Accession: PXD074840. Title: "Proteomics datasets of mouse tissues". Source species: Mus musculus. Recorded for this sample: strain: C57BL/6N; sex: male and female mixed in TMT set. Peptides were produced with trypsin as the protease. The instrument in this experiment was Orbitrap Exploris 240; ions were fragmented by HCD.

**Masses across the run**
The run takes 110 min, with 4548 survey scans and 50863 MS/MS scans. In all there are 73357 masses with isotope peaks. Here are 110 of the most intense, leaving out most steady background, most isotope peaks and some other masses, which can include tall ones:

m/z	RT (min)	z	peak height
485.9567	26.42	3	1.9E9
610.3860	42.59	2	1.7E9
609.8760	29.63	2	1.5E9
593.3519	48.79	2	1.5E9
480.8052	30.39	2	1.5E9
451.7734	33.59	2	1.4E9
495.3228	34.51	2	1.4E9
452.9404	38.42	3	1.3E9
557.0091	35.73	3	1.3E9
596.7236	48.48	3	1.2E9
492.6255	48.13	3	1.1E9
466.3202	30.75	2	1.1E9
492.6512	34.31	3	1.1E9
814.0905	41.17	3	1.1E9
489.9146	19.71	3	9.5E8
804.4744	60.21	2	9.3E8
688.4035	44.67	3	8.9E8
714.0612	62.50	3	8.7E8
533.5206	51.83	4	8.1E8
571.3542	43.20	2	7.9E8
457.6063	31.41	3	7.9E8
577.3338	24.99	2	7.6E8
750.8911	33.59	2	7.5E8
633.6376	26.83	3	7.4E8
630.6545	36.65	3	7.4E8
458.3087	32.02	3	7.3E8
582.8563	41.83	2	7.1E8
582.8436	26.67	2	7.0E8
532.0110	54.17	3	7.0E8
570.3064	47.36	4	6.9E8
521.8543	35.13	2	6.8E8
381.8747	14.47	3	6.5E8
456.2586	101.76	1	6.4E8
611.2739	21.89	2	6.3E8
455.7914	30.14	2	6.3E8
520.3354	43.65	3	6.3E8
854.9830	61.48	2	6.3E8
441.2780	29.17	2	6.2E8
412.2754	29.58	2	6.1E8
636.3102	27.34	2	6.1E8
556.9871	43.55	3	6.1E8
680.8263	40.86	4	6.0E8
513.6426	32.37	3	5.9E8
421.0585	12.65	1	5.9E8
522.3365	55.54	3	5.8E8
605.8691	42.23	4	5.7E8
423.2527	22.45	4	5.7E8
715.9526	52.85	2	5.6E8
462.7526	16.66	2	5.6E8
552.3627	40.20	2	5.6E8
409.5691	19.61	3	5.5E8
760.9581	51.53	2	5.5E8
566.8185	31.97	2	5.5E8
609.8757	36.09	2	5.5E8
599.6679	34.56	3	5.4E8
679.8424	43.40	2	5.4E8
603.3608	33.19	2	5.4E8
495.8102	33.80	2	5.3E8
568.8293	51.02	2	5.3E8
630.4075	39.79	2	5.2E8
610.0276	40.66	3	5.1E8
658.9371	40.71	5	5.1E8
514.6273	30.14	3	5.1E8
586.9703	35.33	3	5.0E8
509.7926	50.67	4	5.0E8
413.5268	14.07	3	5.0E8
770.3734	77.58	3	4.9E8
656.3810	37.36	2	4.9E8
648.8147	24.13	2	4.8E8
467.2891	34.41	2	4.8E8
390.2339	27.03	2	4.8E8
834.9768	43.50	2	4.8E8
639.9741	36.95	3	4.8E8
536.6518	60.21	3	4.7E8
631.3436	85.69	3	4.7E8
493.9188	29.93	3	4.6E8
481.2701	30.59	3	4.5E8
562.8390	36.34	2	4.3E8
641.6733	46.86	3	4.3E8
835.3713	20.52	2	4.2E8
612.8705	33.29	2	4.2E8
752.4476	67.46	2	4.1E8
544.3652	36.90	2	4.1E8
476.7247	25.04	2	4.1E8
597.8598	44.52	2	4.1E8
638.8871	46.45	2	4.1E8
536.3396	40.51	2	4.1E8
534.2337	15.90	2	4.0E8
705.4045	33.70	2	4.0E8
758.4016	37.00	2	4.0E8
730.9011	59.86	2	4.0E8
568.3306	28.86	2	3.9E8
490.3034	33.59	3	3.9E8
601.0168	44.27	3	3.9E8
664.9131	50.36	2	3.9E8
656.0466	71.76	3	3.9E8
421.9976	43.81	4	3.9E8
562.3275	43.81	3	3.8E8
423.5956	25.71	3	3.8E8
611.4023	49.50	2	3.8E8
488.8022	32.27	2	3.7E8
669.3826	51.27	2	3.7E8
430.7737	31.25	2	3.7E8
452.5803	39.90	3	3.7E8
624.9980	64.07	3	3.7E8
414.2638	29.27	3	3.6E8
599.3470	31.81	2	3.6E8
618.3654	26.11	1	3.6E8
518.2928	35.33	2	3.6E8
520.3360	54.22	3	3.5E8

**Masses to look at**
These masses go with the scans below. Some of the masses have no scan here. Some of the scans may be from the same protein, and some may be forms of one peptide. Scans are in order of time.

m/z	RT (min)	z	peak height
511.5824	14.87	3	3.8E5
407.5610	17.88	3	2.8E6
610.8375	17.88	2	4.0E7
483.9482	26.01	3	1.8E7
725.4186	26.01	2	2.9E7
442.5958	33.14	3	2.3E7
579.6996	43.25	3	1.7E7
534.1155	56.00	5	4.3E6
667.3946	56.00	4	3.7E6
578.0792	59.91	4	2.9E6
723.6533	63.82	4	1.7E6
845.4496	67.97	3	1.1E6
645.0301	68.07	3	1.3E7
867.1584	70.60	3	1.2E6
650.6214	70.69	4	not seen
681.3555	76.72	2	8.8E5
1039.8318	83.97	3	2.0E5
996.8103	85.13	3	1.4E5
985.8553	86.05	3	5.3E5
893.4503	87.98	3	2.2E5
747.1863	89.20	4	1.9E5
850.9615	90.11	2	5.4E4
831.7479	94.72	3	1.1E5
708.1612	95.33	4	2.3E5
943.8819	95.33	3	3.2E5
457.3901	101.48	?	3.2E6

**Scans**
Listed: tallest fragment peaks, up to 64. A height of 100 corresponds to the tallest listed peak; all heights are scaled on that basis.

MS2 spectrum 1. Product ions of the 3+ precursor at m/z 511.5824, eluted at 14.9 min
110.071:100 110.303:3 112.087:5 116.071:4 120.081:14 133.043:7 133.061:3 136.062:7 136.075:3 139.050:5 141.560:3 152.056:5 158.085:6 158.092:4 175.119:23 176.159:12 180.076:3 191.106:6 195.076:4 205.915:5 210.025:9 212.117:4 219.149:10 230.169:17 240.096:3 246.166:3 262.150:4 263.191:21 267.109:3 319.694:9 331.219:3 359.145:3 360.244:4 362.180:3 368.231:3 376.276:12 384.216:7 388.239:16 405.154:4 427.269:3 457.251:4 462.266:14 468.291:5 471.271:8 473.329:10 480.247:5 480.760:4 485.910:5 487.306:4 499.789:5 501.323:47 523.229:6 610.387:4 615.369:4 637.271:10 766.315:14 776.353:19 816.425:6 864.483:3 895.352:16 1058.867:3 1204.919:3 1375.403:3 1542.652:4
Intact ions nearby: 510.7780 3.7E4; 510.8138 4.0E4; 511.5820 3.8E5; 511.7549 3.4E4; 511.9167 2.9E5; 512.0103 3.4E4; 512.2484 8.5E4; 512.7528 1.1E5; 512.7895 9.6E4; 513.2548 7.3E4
Explained peaks:
* 110.071 = immonium H
* 112.087 = immonium R-NH3
* 133.043 = immonium C(cam)
* 158.092 = y1-NH3
* 175.119 = y1
* 230.169 = whole tag
* 262.150 = y2
* 267.109 = int. HE
* 319.694 = b4^2+
* 360.244 = a2
* 384.216 = b5^2+
* 388.239 = b2
* 405.154 = y3-NH3
* 473.329 = a3
* 501.323 = b3
* 523.229 = y4
* 637.271 = y5
* 766.315 = y6
* 895.352 = y7
Call: (tmt)-GTLHEENTC(cam)SR (0.99)
Source protein: Integrin beta-3 (Itgb3, O54890)

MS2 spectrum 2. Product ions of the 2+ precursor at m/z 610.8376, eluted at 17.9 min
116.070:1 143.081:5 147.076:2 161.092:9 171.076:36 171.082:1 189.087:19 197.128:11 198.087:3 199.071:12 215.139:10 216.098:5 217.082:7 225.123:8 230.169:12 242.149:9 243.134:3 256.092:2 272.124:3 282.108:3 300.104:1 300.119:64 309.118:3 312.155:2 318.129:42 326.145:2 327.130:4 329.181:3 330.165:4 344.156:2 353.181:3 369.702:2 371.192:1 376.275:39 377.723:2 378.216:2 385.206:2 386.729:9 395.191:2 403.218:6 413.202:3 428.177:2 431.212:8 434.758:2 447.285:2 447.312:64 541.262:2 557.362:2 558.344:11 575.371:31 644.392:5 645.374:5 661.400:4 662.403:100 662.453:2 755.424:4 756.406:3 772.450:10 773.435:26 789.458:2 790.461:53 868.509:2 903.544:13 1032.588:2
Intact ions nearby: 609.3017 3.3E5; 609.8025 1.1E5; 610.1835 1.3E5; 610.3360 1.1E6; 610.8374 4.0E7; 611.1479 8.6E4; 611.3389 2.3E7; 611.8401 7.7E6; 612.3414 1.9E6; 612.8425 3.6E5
Explained peaks:
* 161.092 = a2
* 171.076 = b2-H2O
* 189.087 = b2
* 198.087 = int. QS-H2O
* 199.071 = int. SE-H2O
* 215.139 = int. EI-CO
* 216.098 = int. QS
* 217.082 = int. SE
* 225.123 = int. EI-H2O
* 230.169 = whole tag
* 242.149 = int. IQ
* 243.134 = int. EI
* 300.119 = b3-H2O
* 312.155 = int. SEI-H2O
* 318.129 = b3
* 326.145 = int. QSQ-H2O
* 329.181 = int. IQS
* 330.165 = int. SEI
* 344.156 = int. QSQ
* 353.181 = int. EIQ-H2O
* 371.192 = int. EIQ
* 376.275 = y1
* 386.729 = y5-H2O^2+
* 403.218 = a4
* 413.202 = b4-H2O
* 431.212 = b4
* 447.312 = y2
* 541.262 = b5-H2O
* 557.362 = y3-H2O
* 558.344 = y3-NH3
* 575.371 = y3
* 644.392 = y4-H2O
* 645.374 = y4-NH3
* 662.403 = y4
* 772.450 = y5-H2O
* 773.435 = y5-NH3
* 790.461 = y5
* 903.544 = y6
* 1032.588 = y7
Call: TSEIQSQAK(tmt) (0.99)
Source protein: Apolipoprotein A-II (Apoa2, P09813)

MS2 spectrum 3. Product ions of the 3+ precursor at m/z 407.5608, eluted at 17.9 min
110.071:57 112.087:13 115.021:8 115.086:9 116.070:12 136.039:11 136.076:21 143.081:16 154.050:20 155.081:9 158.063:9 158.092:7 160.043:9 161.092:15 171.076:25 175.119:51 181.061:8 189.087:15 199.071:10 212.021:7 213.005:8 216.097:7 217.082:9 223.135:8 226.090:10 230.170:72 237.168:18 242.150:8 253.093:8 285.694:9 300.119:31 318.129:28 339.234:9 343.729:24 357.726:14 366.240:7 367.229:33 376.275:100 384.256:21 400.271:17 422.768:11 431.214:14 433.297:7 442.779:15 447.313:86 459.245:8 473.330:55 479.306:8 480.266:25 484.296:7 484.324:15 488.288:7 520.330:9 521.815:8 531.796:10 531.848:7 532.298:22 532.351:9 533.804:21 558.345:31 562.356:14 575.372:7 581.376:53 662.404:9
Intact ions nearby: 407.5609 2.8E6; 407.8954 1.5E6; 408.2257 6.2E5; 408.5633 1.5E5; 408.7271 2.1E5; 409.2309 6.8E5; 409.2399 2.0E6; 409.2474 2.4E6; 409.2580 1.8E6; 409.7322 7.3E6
The same neutral mass as scan 2, at another charge and at about the same time. Recurring here: that scan's b2, b3, b4, y1, y2, y3 and y4.
Explained peaks:
* 161.092 = a2
* 171.076 = b2-H2O
* 189.087 = b2
* 230.170 = whole tag
* 300.119 = b3-H2O
* 318.129 = b3
* 376.275 = y1
* 431.214 = b4
* 447.313 = y2
* 558.345 = y3-NH3
* 575.372 = y3
* 662.404 = y4
Call: TSEIQSQAK(tmt) (0.99)
Source protein: Apolipoprotein A-II (Apoa2, P09813)

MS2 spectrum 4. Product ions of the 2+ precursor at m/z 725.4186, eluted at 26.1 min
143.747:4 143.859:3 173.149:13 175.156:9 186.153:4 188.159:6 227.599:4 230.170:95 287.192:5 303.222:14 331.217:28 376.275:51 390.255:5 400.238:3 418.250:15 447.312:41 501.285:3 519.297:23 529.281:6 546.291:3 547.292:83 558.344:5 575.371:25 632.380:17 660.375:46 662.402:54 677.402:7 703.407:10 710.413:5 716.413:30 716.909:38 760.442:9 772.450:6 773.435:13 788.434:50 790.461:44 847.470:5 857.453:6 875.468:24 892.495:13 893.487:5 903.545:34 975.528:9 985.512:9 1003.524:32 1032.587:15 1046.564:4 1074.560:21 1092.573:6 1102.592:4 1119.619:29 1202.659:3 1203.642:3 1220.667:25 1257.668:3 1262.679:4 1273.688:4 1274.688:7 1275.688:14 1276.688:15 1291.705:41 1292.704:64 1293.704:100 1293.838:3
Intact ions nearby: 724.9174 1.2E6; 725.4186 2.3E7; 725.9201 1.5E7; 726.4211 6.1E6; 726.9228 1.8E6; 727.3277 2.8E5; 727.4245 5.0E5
Relative to scan 2, the neutral mass is about 229.16 Da heavier. Shared peaks include that scan's y1, y2, y3, y4, y5, y6 and y7. Shifted by that mass: that scan's b2 to 418.250, b3 to 547.292, b4 to 660.375.
Explained peaks:
* 230.170 = whole tag
* 303.222 = a1
* 331.217 = b1
* 376.275 = y1
* 390.255 = a2
* 400.238 = b2-H2O
* 418.250 = b2
* 447.312 = y2
* 519.297 = a3
* 529.281 = b3-H2O
* 547.292 = b3
* 558.344 = y3-NH3
* 575.371 = y3
* 632.380 = a4
* 660.375 = b4
* 662.402 = y4
* 716.413 = precursor-H2O^2+
* 716.909 = precursor-NH3^2+
* 760.442 = a5
* 772.450 = y5-H2O
* 773.435 = y5-NH3
* 788.434 = b5
* 790.461 = y5
* 847.470 = a6
* 857.453 = b6-H2O
* 875.468 = b6
* 903.545 = y6
* 975.528 = a7
* 985.512 = b7-H2O
* 1003.524 = b7
* 1032.587 = y7
* 1046.564 = a8
* 1074.560 = b8
* 1102.592 = y8-NH3
* 1119.619 = y8
Call: (tmt)-TSEIQSQAK(tmt) (0.99)
Source protein: Apolipoprotein A-II (Apoa2, P09813)

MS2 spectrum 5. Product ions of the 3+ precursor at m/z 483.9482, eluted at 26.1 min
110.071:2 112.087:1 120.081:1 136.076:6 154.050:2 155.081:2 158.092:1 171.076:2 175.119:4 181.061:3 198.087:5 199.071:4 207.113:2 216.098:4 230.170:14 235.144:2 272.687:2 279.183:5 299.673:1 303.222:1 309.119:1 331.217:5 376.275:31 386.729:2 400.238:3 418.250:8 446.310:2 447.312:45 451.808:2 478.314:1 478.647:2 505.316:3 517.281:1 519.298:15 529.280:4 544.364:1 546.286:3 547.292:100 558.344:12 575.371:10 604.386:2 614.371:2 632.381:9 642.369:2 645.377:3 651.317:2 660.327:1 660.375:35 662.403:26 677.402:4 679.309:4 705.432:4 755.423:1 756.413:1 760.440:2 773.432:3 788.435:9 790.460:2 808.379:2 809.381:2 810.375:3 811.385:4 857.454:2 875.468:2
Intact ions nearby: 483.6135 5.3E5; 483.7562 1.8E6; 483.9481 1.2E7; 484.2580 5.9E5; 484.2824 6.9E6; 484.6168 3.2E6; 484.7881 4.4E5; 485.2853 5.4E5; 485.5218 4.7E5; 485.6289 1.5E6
Same neutral mass as scan 4, at another charge and at about the same time. Shared peaks include that scan's b4, b5, b6, y1, y2, y3, y4 and y5.
Explained peaks:
* 198.087 = int. QS-H2O
* 216.098 = int. QS
* 230.170 = whole tag
* 303.222 = a1
* 331.217 = b1
* 376.275 = y1
* 386.729 = y5-H2O^2+
* 400.238 = b2-H2O
* 418.250 = b2
* 447.312 = y2
* 519.298 = a3
* 529.280 = b3-H2O
* 547.292 = b3
* 558.344 = y3-NH3
* 575.371 = y3
* 632.381 = a4
* 642.369 = b4-H2O
* 645.377 = y4-NH3
* 660.375 = b4
* 662.403 = y4
* 760.440 = a5
* 773.432 = y5-NH3
* 788.435 = b5
* 790.460 = y5
* 857.454 = b6-H2O
* 875.468 = b6
Call: (tmt)-TSEIQSQAK(tmt) (0.99)
Source protein: Apolipoprotein A-II (Apoa2, P09813)

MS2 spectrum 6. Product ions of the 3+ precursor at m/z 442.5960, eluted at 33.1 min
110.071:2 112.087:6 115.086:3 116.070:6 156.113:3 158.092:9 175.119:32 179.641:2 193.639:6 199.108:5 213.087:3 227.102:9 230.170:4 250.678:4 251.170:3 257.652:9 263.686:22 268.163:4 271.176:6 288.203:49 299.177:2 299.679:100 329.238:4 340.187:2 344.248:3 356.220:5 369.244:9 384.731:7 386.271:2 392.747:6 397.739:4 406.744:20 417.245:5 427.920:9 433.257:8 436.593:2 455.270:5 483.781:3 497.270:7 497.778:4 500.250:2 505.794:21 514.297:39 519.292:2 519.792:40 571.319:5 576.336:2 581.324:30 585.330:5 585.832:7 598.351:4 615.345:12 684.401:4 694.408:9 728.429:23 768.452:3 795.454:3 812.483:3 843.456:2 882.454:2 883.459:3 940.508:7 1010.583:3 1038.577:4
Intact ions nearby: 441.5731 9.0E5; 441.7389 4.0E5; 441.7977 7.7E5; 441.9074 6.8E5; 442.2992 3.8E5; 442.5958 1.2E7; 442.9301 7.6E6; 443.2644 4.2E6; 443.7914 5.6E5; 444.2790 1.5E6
Explained peaks:
* 112.087 = immonium R-NH3
* 158.092 = y1-NH3
* 175.119 = y1
* 193.639 = b1^2+
* 199.108 = int. TP
* 213.087 = int. PD
* 227.102 = int. PE
* 230.170 = whole tag
* 257.652 = y4^2+
* 271.176 = y2-NH3
* 288.203 = y2
* 299.679 = b3^2+
* 340.187 = int. PEL
* 356.220 = b4^2+
* 386.271 = b1
* 397.739 = b5-H2O^2+
* 406.744 = b5^2+
* 417.245 = y3
* 436.593 = precursor-H2O^3+
* 455.270 = b6^2+
* 497.270 = y4-NH3
* 514.297 = y4
* 519.792 = b7^2+
* 576.336 = b8^2+
* 581.324 = b3-NH3
* 598.351 = b3
* 615.345 = y5
* 694.408 = b4-NH3
* 728.429 = y6
* 795.454 = b5-NH3
* 812.483 = b5
* 843.456 = y7
* 940.508 = y8
* 1010.583 = a7
* 1038.577 = b7
Call: (tmt)-RPDITPELR (0.99)
Source protein: Alpha-1-acid glycoprotein 1 (Orm1, Q60590) (or a close relative)

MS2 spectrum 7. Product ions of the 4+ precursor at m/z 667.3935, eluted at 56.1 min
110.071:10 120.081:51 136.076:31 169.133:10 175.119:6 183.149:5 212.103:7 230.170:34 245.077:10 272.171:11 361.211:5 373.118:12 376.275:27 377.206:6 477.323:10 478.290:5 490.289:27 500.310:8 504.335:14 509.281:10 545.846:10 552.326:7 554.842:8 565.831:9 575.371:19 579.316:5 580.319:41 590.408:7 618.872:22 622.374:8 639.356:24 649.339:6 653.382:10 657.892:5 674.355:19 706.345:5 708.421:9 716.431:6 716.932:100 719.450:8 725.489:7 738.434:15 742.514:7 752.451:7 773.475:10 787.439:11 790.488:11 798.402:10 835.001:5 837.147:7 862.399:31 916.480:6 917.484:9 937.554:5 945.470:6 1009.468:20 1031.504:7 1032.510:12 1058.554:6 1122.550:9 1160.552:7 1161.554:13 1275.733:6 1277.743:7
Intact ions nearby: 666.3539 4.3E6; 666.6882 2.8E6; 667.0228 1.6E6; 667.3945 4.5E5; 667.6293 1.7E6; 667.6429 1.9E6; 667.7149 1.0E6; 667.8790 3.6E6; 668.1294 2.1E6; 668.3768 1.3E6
Explained peaks:
* 110.071 = immonium H
* 120.081 = immonium F
* 230.170 = whole tag
* 376.275 = y1
* 500.310 = b5^2+
* 545.846 = y5^2+
* 565.831 = b6^2+
* 622.374 = b7^2+
* 657.892 = b8^2+
Call: (tmt)-K(tmt)HGAFMLAFDLK(tmt)DEK(tmt) (0.90)
Source protein: Alpha-1-acid glycoprotein 1 (Orm1, Q60590)
Another precursor seems to contribute: (tmt)-M(ox)IPC(cam)DFLIPVQTQHPIRK(tmt) (4+), giving b2 490.289, y4 742.514, b5 862.399, b6 1009.468, b7 1122.550

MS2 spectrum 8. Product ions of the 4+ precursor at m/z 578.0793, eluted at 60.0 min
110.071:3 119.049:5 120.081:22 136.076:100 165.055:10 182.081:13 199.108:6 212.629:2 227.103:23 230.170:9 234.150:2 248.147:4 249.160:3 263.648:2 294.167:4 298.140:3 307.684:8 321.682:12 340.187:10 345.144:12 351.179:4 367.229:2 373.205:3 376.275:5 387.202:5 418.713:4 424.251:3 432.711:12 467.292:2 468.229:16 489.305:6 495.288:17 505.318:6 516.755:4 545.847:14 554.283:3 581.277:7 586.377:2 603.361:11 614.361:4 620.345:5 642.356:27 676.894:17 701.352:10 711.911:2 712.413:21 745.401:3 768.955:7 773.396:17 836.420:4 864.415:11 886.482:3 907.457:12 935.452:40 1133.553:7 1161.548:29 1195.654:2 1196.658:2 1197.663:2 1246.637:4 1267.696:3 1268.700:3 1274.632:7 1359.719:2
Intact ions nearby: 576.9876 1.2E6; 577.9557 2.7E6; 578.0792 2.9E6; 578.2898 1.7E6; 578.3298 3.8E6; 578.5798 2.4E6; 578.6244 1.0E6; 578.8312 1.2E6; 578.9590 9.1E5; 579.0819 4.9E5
Relative to scan 7, the neutral mass is about 357.26 Da lighter. Recurring here: that scan's y1 and y5^2+. Shifted by that mass, divided by the ion's charge: scan 7's b5^2+ to 321.682 (b4^2+ here), b6^2+ to 387.202 (b5^2+ here).
Explained peaks:
* 110.071 = immonium H
* 120.081 = immonium F
* 212.629 = b2^2+
* 230.170 = whole tag
* 248.147 = b3^2+
* 321.682 = b4^2+
* 367.229 = b1
* 376.275 = y1
* 387.202 = b5^2+
* 424.251 = b2
* 467.292 = a3
* 489.305 = y4^2+
* 495.288 = b3
* 505.318 = y2
* 545.847 = y5^2+
* 586.377 = int. DLK(tmt)
* 603.361 = y6^2+
* 614.361 = a4
* 620.345 = y3
* 642.356 = b4
* 676.894 = y7^2+
* 712.413 = y8^2+
* 745.401 = a5
* 768.955 = y9^2+
* 773.396 = b5
* 886.482 = b6
Call: (tmt)-HGAFMLAFDLK(tmt)DEK(tmt) (0.99)
Source protein: Alpha-1-acid glycoprotein 1 (Orm1, Q60590) (or a close relative)

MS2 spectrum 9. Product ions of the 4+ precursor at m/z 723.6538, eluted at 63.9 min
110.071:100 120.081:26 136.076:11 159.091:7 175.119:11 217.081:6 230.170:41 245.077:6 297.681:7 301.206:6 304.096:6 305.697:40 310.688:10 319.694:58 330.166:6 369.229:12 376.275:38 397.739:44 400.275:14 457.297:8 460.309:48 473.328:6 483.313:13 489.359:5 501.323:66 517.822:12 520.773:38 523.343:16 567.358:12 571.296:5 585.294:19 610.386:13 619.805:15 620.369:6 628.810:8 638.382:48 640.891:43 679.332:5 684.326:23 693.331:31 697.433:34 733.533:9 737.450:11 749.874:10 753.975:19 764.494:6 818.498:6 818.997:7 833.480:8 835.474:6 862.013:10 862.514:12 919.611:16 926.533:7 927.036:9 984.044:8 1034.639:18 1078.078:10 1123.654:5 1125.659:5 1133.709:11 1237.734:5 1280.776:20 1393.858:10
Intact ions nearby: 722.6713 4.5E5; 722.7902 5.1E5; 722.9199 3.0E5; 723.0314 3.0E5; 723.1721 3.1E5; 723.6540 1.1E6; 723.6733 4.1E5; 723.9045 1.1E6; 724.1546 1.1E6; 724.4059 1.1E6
Explained peaks:
* 110.071 = immonium H
* 120.081 = immonium F
* 159.091 = immonium W
* 217.081 = int. ES
* 230.170 = whole tag
* 245.077 = int. DE
* 301.206 = b1
* 304.096 = int. GMD
* 310.688 = b4-H2O^2+
* 319.694 = b4^2+
* 330.166 = int. SEI
* 369.229 = b5^2+
* 376.275 = y1
* 397.739 = b6^2+
* 400.275 = b2
* 460.309 = y3^2+
* 473.328 = a3
* 483.313 = b3-H2O
* 501.323 = b3
* 517.822 = y4^2+
* 520.773 = b8^2+
* 567.358 = y5^2+
* 585.294 = b9^2+
* 610.386 = a4
* 619.805 = b10-H2O^2+
* 620.369 = b4-H2O
* 628.810 = b10^2+
* 638.382 = b4
* 640.891 = y6^2+
* 684.326 = b11-H2O^2+
* 693.331 = b11^2+
* 697.433 = y7^2+
* 733.533 = y2
* 737.450 = b5
* 749.874 = b12^2+
* 753.975 = y8^2+
* 818.498 = y9^2+
* 818.997 = y9^2+ isotope
* 862.013 = y10^2+
* 862.514 = y10^2+ isotope
* 919.611 = y3
* 926.533 = y11^2+
* 927.036 = y11^2+ isotope
* 984.044 = y12^2+
* 1034.639 = y4
* 1078.078 = y14^2+
* 1133.709 = y5
* 1280.776 = y6
* 1393.858 = y7
Call: (tmt)-AVTHVGMDESEIIFVDWK(tmt)K(tmt) (0.99)
Source protein: Alpha-1-acid glycoprotein 1 (Orm1, Q60590) (or a close relative)

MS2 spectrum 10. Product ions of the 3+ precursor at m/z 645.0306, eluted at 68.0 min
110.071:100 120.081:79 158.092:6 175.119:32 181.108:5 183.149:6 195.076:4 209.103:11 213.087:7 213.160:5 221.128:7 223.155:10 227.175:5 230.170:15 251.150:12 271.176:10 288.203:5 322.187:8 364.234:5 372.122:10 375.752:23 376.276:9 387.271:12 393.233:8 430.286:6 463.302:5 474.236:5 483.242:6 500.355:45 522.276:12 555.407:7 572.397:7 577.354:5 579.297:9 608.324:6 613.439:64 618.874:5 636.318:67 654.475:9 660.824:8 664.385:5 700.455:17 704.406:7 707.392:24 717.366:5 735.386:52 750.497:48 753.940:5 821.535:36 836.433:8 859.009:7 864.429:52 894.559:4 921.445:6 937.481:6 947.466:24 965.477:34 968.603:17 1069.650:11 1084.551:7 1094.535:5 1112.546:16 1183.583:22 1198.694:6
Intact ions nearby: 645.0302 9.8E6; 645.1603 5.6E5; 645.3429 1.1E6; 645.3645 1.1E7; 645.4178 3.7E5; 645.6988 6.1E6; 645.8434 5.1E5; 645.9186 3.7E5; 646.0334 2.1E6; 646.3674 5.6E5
Explained peaks:
* 110.071 = immonium H
* 120.081 = immonium F
* 158.092 = y1-NH3
* 175.119 = y1
* 181.108 = int. AH-CO
* 209.103 = int. AH
* 213.160 = int. IV
* 223.155 = int. HL-CO
* 227.175 = int. LI
* 230.170 = whole tag
* 251.150 = int. HL
* 271.176 = y2-NH3
* 288.203 = y2
* 322.187 = int. AHL
* 364.234 = int. HLI
* 375.752 = y6^2+
* 387.271 = y3
* 393.233 = b1
* 463.302 = int. HLIV
* 500.355 = y4
* 522.276 = b2
* 579.297 = b3
* 608.324 = a4
* 613.439 = y5
* 636.318 = b4
* 660.824 = b10^2+
* 707.392 = a5
* 717.366 = b11^2+
* 735.386 = b5
* 750.497 = y6
* 821.535 = y7
* 836.433 = a6
* 864.429 = b6
* 937.481 = a7
* 947.466 = b7-H2O
* 965.477 = b7
* 968.603 = y8
* 1069.650 = y9
* 1084.551 = a8
* 1094.535 = b8-H2O
* 1112.546 = b8
* 1183.583 = b9
* 1198.694 = y10
Call: (tmt)-YEGGVETFAHLIVLR (0.99)
Source protein: Alpha-1-acid glycoprotein 1 (Orm1, Q60590)

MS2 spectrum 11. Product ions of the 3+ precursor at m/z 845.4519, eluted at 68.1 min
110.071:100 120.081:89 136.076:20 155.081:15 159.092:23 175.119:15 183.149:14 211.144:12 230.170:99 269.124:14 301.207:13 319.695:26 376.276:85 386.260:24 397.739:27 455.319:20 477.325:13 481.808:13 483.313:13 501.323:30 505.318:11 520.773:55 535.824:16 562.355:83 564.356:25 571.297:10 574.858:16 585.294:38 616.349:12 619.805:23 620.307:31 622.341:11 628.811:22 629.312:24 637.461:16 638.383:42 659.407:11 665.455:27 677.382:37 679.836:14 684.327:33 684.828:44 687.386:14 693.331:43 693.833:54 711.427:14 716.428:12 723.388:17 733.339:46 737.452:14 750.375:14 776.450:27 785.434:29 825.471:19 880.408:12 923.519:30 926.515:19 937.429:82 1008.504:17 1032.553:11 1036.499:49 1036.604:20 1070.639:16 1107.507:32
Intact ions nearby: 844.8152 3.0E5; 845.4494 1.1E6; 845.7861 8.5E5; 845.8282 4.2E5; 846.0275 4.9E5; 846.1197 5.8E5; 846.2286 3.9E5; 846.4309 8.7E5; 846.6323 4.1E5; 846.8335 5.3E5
Compared with scan 9, the neutral mass is about 357.25 Da lighter. The peaks in common include scan 9's b4^2+, b5, b6^2+, b8^2+, b9^2+, b10^2+, b11^2+ and y1. Shifted by that mass: that scan's y3 to 562.355 (y2 here), y4 to 677.382 (y3 here), y5 to 776.450 (y4 here), y6 to 923.519 (y5 here), y7 to 1036.604 (y6 here).
Explained peaks:
* 110.071 = immonium H
* 120.081 = immonium F
* 159.092 = immonium W
* 230.170 = whole tag
* 301.207 = b1
* 319.695 = b4^2+
* 376.276 = y1
* 397.739 = b6^2+
* 483.313 = b3-H2O
* 501.323 = b3
* 520.773 = b8^2+
* 562.355 = y2
* 585.294 = b9^2+
* 619.805 = b10-H2O^2+
* 620.307 = b10-H2O^2+ isotope
* 628.811 = b10^2+
* 629.312 = b10^2+ isotope
* 638.383 = b4
* 677.382 = y3
* 684.327 = b11-H2O^2+
* 684.828 = b11-H2O^2+ isotope
* 693.331 = b11^2+
* 693.833 = b11^2+ isotope
* 737.452 = b5
* 776.450 = y4
* 923.519 = y5
* 1008.504 = y15-H2O^2+
* 1036.604 = y6
Call: (tmt)-AVTHVGMDESEIIFVDWK(tmt) (0.99)
Source protein: Alpha-1-acid glycoprotein 1 (Orm1, Q60590) (or a close relative)

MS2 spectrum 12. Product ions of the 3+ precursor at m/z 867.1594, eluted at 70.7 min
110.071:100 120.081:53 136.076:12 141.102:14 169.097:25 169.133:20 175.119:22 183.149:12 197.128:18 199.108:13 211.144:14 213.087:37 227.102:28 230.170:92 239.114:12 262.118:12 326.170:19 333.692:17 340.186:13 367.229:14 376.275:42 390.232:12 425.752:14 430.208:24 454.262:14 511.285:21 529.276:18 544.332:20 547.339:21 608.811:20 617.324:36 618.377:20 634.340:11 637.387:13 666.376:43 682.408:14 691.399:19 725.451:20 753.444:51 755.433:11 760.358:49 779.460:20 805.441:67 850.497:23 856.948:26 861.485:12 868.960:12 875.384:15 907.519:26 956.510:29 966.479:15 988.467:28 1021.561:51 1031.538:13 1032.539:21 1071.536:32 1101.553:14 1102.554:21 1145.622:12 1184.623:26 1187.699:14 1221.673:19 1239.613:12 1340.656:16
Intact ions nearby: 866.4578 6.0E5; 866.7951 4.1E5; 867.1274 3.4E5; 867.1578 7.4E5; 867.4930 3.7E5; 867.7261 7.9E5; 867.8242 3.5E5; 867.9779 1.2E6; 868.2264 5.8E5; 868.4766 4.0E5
Explained peaks:
* 120.081 = immonium F
* 230.170 = whole tag
* 367.229 = y4-NH3^2+
* 376.275 = y1
* 617.324 = b3-NH3
* 634.340 = b3
* 637.387 = y3
* 861.485 = precursor-NH3^3+
* 868.960 = b11^2+
* 1032.539 = b7-H2O
Call: (tmt)-FEQLSESAK(tmt)EELINFK(tmt) (0.90)
Source protein: Sorting nexin-5 (Snx5, Q9D8U8)

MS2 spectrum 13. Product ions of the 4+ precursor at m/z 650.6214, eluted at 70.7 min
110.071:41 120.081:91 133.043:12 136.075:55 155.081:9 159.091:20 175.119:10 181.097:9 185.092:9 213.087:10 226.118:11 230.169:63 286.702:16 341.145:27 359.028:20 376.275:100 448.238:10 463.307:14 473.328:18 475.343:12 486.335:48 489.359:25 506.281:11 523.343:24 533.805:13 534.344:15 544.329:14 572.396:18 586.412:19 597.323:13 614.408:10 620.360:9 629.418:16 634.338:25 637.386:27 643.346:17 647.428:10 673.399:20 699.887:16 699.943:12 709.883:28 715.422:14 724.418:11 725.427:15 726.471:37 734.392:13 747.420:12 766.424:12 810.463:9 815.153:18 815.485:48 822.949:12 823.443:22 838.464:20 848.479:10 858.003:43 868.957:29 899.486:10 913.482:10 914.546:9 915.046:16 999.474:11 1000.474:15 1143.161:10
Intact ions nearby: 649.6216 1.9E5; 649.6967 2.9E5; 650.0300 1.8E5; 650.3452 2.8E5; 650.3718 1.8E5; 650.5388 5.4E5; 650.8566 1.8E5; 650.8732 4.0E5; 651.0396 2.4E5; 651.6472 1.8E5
Same neutral mass as scan 12, at another charge and at about the same time. Shared peaks include that scan's b3, b11^2+, y1 and y3.
Explained peaks:
* 120.081 = immonium F
* 230.169 = whole tag
* 376.275 = y1
* 506.281 = b2
* 523.343 = y2
* 620.360 = y3-NH3
* 634.338 = b3
* 637.386 = y3
* 747.420 = b4
* 868.957 = b11^2+
Call: (tmt)-FEQLSESAK(tmt)EELINFK(tmt) (0.90)
Source protein: Sorting nexin-5 (Snx5, Q9D8U8)

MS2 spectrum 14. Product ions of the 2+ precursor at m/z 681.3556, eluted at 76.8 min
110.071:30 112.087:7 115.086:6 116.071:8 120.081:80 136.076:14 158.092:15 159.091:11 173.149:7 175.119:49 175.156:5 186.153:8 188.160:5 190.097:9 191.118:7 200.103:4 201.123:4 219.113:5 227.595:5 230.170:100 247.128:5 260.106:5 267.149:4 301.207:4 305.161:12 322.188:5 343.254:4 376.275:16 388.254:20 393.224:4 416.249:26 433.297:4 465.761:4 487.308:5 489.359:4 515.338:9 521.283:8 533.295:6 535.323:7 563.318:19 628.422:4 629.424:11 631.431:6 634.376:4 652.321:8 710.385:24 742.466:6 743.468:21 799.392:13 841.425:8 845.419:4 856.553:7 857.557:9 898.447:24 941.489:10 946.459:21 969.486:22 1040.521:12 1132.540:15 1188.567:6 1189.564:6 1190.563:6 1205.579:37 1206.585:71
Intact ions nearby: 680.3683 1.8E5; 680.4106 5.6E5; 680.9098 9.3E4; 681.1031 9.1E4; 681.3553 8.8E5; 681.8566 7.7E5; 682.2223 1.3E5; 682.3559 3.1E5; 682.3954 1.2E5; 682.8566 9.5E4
Explained peaks:
* 112.087 = immonium R-NH3
* 120.081 = immonium F
* 158.092 = y1-NH3
* 159.091 = immonium W
* 175.119 = y1
* 191.118 = int. AF-CO
* 200.103 = int. GAA
* 219.113 = int. AF
* 230.170 = whole tag
* 260.106 = int. MGA
* 305.161 = y2-NH3
* 322.188 = y2
* 388.254 = a1
* 393.224 = y3
* 416.249 = b1
* 521.283 = y5
* 535.323 = a2
* 563.318 = b2
* 652.321 = y6
* 710.385 = b3
* 799.392 = y7
* 841.425 = b4
* 898.447 = b5
* 941.489 = a6
* 946.459 = y8
* 969.486 = b6
* 1040.521 = b7
Call: (tmt)-WFFMGAAFR (0.99)
Source protein: Alpha-1-acid glycoprotein 1 (Orm1, Q60590)

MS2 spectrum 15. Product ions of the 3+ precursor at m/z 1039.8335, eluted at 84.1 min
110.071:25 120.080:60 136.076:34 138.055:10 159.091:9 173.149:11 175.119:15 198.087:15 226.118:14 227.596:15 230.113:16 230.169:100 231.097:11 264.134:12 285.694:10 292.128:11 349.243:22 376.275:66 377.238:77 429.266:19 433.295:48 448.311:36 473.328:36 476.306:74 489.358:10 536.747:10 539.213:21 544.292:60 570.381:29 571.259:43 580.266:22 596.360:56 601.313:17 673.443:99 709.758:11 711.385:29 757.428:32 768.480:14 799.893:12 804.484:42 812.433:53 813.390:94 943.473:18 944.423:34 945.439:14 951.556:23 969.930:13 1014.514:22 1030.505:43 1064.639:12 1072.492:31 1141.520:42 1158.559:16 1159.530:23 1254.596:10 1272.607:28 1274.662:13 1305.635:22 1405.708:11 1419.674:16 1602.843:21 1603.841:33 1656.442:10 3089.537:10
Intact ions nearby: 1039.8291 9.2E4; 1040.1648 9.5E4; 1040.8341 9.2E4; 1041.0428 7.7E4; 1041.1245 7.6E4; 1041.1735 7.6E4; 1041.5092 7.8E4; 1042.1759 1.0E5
Explained peaks:
* 120.080 = immonium F
* 136.076 = immonium Y
* 230.113 = int. TQ
* 230.169 = whole tag
* 264.134 = int. QY-CO
* 292.128 = int. QY
* 376.275 = y1
* 429.266 = b2
* 433.295 = y2
* 544.292 = b3
* 596.360 = y3
* 601.313 = b4
* 711.385 = y4
* 812.433 = y5
* 813.390 = b6
* 943.473 = y6
* 1030.505 = y7
* 1072.492 = b8
* 1141.520 = b9-H2O
* 1158.559 = y8
* 1159.530 = b9
* 1254.596 = b10-H2O
* 1272.607 = b10
* 1305.635 = y9
* 1419.674 = b11
Call: (tmt)-QADGPDMQSLFTQYFQSMTDYGK(tmt) at M+1 (0.99)
Source protein: Apolipoprotein A-II (Apoa2, P09813)

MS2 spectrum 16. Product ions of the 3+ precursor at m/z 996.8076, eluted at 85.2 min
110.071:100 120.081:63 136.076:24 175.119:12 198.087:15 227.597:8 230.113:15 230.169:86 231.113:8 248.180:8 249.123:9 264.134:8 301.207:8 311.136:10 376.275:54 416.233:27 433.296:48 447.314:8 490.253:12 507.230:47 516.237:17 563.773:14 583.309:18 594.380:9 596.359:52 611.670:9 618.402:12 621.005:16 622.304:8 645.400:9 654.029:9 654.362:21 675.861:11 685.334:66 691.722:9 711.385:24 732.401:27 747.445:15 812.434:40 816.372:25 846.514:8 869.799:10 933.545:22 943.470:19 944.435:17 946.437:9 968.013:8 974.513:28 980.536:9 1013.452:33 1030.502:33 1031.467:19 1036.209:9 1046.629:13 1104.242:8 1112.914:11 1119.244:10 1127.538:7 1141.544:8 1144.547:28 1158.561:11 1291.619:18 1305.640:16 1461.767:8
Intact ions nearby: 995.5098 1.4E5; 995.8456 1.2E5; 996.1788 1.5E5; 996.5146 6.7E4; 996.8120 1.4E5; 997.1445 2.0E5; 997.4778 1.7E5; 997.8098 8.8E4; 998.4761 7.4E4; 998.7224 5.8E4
Explained peaks:
* 120.081 = immonium F
* 136.076 = immonium Y
* 230.113 = int. TQ
* 230.169 = whole tag
* 231.113 = int. FT-H2O
* 249.123 = int. FT
* 301.207 = b1
* 311.136 = int. YF
* 376.275 = y1
* 416.233 = b2
* 433.296 = y2
* 596.359 = y3
* 685.334 = b5
* 711.385 = y4
* 812.434 = y5
* 816.372 = b6
* 943.470 = y6
* 944.435 = b7
* 1013.452 = b8-H2O
* 1030.502 = y7
* 1031.467 = b8
* 1141.544 = y8-NH3
* 1144.547 = b9
* 1158.561 = y8
* 1291.619 = b10
* 1305.640 = y9
Call: (tmt)-ADGPDMQSLFTQYFQSMTDYGK(tmt) (0.99)
Source protein: Apolipoprotein A-II (Apoa2, P09813)

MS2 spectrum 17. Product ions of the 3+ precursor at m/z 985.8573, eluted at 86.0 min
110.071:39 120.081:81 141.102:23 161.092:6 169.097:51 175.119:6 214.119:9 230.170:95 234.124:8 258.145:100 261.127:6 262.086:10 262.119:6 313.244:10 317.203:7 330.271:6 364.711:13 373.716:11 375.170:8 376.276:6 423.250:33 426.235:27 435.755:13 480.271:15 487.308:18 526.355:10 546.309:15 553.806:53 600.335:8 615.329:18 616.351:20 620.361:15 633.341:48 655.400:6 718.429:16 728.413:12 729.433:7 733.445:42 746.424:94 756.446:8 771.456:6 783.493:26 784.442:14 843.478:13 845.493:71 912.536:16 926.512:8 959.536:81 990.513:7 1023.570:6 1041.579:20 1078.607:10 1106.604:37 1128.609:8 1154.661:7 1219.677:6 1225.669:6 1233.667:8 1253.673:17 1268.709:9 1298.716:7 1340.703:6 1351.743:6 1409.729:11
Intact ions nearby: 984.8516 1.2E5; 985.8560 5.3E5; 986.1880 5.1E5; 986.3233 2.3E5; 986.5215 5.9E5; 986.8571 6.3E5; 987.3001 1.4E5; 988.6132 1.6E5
Explained peaks:
* 120.081 = immonium F
* 141.102 = int. PA-CO
* 161.092 = y2
* 169.097 = int. PA
* 214.119 = int. VN
* 230.170 = whole tag
* 234.124 = int. NF-CO
* 258.145 = y3
* 261.127 = int. LM(ox)
* 262.086 = int. M(ox)N
* 262.119 = int. NF
* 317.203 = b1
* 375.170 = int. LM(ox)N
* 426.235 = y5
* 487.308 = int. EK(tmt)
* 526.355 = int. K(tmt)PA
* 546.309 = b4
* 615.329 = b5-H2O
* 616.351 = int. EEK(tmt)
* 633.341 = b5
* 655.400 = int. EK(tmt)PA
* 718.429 = a6
* 728.413 = b6-H2O
* 729.433 = int. LEEK(tmt)
* 746.424 = b6
* 783.493 = y6
* 845.493 = b7
* 912.536 = y7
* 959.536 = b8
* 1023.570 = y8-H2O
* 1041.579 = y8
* 1078.607 = a9
* 1106.604 = b9
* 1154.661 = y9
* 1253.673 = b10
* 1268.709 = y10
* 1340.703 = b11
* 1351.743 = y11-CH4SO
* 1409.729 = b12-H2O
Call: (tmt)-SAGTSLVNFFSSLM(ox)NLEEK(tmt)PAPAA (0.99)
Source protein: Apolipoprotein A-II (Apoa2, P09813)

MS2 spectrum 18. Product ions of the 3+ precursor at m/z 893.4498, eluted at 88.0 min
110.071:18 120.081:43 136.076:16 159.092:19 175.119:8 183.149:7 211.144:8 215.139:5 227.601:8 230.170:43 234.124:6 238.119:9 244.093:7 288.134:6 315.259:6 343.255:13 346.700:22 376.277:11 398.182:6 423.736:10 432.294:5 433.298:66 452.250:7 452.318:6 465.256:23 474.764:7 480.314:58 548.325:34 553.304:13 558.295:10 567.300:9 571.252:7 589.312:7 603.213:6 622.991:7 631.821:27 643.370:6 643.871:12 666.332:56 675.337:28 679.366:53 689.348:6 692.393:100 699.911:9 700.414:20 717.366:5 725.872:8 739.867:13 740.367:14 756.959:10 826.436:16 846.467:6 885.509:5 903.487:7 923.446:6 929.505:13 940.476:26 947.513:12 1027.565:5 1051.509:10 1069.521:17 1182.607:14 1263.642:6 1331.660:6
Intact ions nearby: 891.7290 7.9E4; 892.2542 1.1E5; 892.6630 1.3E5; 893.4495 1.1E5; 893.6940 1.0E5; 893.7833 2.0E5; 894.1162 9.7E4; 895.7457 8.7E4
Explained peaks:
* 110.071 = immonium H
* 120.081 = immonium F
* 159.092 = immonium W
* 230.170 = whole tag
* 244.093 = int. EN
* 288.134 = int. TW
* 315.259 = a1
* 343.255 = b1
* 346.700 = b4^2+
* 376.277 = y1
* 423.736 = b6^2+
* 433.298 = y2
* 452.318 = a2
* 465.256 = b7-H2O^2+
* 480.314 = b2
* 548.325 = y3
* 558.295 = b8-H2O^2+
* 567.300 = b8^2+
* 571.252 = int. PGTWE
* 631.821 = b9^2+
* 666.332 = b10-H2O^2+
* 675.337 = b10^2+
* 679.366 = y4
* 692.393 = b4
* 739.867 = b11-H2O^2+
* 740.367 = b11-H2O^2+ isotope
* 826.436 = y5
* 846.467 = b6
* 923.446 = y6-NH3
* 929.505 = b7-H2O
* 940.476 = y6
* 947.513 = b7
* 1069.521 = y7
* 1182.607 = y8
* 1331.660 = b10-H2O
Call: (tmt)-LHPDPGTWESFLENFMDGK(tmt) (0.99)
Source protein: Sulfotransferase (Sult1a1, E9QNL5)

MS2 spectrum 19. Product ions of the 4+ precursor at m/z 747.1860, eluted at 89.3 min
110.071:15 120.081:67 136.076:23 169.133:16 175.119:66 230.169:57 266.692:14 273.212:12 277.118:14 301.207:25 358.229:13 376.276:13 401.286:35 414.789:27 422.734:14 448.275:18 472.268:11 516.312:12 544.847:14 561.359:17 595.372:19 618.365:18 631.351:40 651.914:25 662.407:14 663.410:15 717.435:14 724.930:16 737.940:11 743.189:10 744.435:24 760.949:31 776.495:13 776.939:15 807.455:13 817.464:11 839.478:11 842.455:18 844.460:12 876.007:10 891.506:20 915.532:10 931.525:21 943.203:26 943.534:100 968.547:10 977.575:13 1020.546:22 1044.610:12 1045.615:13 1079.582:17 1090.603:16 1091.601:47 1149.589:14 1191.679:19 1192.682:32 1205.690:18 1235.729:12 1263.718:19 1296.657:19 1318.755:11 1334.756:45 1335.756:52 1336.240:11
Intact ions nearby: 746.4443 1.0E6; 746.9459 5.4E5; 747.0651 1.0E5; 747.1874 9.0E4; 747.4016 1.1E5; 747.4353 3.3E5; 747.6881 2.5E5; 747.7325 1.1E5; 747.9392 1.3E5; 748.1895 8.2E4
Explained peaks:
* 136.076 = immonium Y
* 175.119 = y1
* 230.169 = whole tag
* 266.692 = y2^2+
* 358.229 = b1
* 414.789 = b3^2+
* 544.847 = b5^2+
* 595.372 = b6^2+
* 618.365 = y8^2+
* 651.914 = b7^2+
* 717.435 = b8^2+
* 760.949 = b9^2+
* 776.939 = y11^2+
* 807.455 = y4-NH3
* 817.464 = b10-H2O^2+
* 842.455 = y12^2+
* 876.007 = b11^2+
* 968.547 = b13^2+
* 1079.582 = y16^2+
* 1235.729 = y8
Call: (tmt)-QIK(tmt)PYTLMSMVANLLYEK(tmt)R (0.99)
Source protein: Proteasome subunit beta type-3 (Psmb3, Q9R1P1)
Another precursor seems to contribute: (tmt)-TSSLEPVFEEFISQLQR (3+), giving y5 631.351, y6 744.435, b6 844.460, y7 891.506, b7 943.534, y8 1020.546, b8 1090.603, y9 1149.589, y10 1296.657

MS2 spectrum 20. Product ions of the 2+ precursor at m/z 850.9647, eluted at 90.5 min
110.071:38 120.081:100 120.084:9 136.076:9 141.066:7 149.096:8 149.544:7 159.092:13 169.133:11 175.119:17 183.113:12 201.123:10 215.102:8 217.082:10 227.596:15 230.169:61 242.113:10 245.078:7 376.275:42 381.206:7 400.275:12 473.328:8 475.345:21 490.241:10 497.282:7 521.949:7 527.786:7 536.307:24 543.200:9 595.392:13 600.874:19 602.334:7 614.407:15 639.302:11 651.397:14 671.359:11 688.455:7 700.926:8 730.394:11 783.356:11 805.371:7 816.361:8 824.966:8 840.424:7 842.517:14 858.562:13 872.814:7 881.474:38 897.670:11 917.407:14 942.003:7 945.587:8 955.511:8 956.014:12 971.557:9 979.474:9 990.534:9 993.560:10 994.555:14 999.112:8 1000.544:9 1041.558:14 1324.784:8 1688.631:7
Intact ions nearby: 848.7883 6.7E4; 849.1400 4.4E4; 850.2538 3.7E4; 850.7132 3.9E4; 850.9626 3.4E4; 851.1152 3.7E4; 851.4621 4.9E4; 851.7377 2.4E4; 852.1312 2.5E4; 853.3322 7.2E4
Explained peaks: none
Call: unassigned

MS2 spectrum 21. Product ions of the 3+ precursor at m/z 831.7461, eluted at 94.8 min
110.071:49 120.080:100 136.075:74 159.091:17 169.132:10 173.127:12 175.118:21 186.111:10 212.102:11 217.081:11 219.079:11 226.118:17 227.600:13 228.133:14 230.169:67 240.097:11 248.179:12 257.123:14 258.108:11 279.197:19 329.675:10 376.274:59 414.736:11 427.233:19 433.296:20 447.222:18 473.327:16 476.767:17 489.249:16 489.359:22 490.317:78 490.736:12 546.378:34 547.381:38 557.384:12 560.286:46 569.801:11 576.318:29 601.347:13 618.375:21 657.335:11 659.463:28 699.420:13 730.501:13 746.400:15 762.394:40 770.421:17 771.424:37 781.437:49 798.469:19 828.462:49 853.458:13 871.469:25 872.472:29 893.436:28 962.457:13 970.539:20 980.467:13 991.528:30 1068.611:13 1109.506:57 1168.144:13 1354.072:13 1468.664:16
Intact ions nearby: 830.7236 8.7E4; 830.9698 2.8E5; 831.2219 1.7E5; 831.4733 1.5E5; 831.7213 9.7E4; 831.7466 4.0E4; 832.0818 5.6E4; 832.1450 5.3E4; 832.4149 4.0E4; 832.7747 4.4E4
Explained peaks:
* 136.075 = immonium Y
* 159.091 = immonium W
* 230.169 = whole tag
* 376.274 = y1
* 433.296 = y2
* 490.317 = y3
* 576.318 = b4
* 601.347 = y4-NH3
* 618.375 = y4
* 762.394 = b5
* 781.437 = y5
* 893.436 = b6
* 962.457 = b7-H2O
* 980.467 = b7
* 1109.506 = b8
* 1468.664 = b11
Call: (tmt)-SGTTWMSEIMDMIYQGGK(tmt) (0.99)
Source protein: Sulfotransferase (Sult1a1, E9QNL5)
Another precursor seems to contribute: (tmt)-SGDAPITVQQLGTAYVSATTGAVATALGLK(tmt) (4+), giving b3 489.249, y2 489.359, y3 546.378, b4 560.286, b5 657.335, y4 659.463, y5 730.501, b6 770.421, b7 871.469, b8 970.539

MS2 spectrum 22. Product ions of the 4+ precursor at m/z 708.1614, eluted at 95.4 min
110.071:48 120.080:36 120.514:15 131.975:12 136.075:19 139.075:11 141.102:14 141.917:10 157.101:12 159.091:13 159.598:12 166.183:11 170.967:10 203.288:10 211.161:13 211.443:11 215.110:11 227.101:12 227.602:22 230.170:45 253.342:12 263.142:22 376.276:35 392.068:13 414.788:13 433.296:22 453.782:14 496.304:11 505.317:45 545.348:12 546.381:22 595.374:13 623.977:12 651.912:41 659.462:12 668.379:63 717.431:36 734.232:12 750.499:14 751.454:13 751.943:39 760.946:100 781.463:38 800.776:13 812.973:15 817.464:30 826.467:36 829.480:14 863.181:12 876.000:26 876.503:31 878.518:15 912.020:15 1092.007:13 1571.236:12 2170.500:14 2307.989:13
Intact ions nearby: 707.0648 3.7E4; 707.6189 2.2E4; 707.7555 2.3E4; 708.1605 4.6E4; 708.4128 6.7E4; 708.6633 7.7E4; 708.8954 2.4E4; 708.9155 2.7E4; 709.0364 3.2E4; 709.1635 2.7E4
Compared with scan 19, this peptide measures about 156.10 Da lighter. The peaks in common include scan 19's b3^2+, b6^2+, b7^2+, b8^2+, b9^2+ and b11^2+.
Explained peaks:
* 136.075 = immonium Y
* 230.170 = whole tag
* 376.276 = y1
* 414.788 = b3^2+
* 505.317 = y2
* 595.374 = b6^2+
* 651.912 = b7^2+
* 668.379 = y3
* 717.431 = b8^2+
* 751.943 = b9-H2O^2+
* 760.946 = b9^2+
* 781.463 = y4
* 817.464 = b10-H2O^2+
* 826.467 = b10^2+
* 876.000 = b11^2+
* 876.503 = b11^2+ isotope
Call: (tmt)-QIK(tmt)PYTLMSMVANLLYEK(tmt) (0.99)
Source protein: Proteasome subunit beta type-3 (Psmb3, Q9R1P1)

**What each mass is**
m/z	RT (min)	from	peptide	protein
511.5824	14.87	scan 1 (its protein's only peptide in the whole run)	(tmt)-GTLHEENTC(cam)SR	Itgb3 (rests on one peptide)
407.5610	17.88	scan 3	TSEIQSQAK(tmt)	Apoa2
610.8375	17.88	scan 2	TSEIQSQAK(tmt)	Apoa2
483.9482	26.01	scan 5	(tmt)-TSEIQSQAK(tmt)	Apoa2
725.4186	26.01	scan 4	(tmt)-TSEIQSQAK(tmt)	Apoa2
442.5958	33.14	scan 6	(tmt)-RPDITPELR	Orm1 (or a close relative)
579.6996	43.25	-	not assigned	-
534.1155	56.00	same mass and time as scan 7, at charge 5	(tmt)-K(tmt)HGAFMLAFDLK(tmt)DEK(tmt)	Orm1
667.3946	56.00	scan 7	(tmt)-K(tmt)HGAFMLAFDLK(tmt)DEK(tmt)	Orm1
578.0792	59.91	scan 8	(tmt)-HGAFMLAFDLK(tmt)DEK(tmt)	Orm1 (or a close relative)
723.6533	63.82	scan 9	(tmt)-AVTHVGMDESEIIFVDWK(tmt)K(tmt)	Orm1 (or a close relative)
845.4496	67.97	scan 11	(tmt)-AVTHVGMDESEIIFVDWK(tmt)	Orm1 (or a close relative)
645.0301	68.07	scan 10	(tmt)-YEGGVETFAHLIVLR	Orm1
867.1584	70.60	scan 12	(tmt)-FEQLSESAK(tmt)EELINFK(tmt)	Snx5
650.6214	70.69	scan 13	(tmt)-FEQLSESAK(tmt)EELINFK(tmt)	Snx5
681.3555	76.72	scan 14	(tmt)-WFFMGAAFR	Orm1
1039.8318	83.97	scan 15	(tmt)-QADGPDMQSLFTQYFQSMTDYGK(tmt) at M+1	Apoa2
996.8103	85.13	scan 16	(tmt)-ADGPDMQSLFTQYFQSMTDYGK(tmt)	Apoa2
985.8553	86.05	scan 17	(tmt)-SAGTSLVNFFSSLM(ox)NLEEK(tmt)PAPAA	Apoa2
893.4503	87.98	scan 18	(tmt)-LHPDPGTWESFLENFMDGK(tmt)	Sult1a1
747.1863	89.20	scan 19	(tmt)-QIK(tmt)PYTLMSMVANLLYEK(tmt)R	Psmb3
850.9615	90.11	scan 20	not assigned	-
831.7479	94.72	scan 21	(tmt)-SGTTWMSEIMDMIYQGGK(tmt)	Sult1a1
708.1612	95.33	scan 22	(tmt)-QIK(tmt)PYTLMSMVANLLYEK(tmt)	Psmb3
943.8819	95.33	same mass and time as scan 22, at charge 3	(tmt)-QIK(tmt)PYTLMSMVANLLYEK(tmt)	Psmb3
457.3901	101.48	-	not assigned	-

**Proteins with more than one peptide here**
- Scans 2, 3, 4, 5, 15, 16 and 17: 4 peptides of Apolipoprotein A-II (Apoa2, P09813). These scans cover residues 24-46, 54-62 and 78-101 of its 102 residues.
- Scans 6, 7, 8, 9, 10, 11 and 14: 7 peptides of Alpha-1-acid glycoprotein 1 (Orm1, Q60590). These scans cover residues 44-52, 110-139, 149-157 and 163-181 of its 207 residues. 4 of the peptides could also come from a close relative.
- Scans 18 and 21: 2 peptides of Sulfotransferase (Sult1a1, E9QNL5). These scans cover residues 52-69 and 151-169 of its 298 residues.
- Scans 19 and 22: 2 peptides of Proteasome subunit beta type-3 (Psmb3, Q9R1P1). These scans cover residues 81-99 of its 205 residues.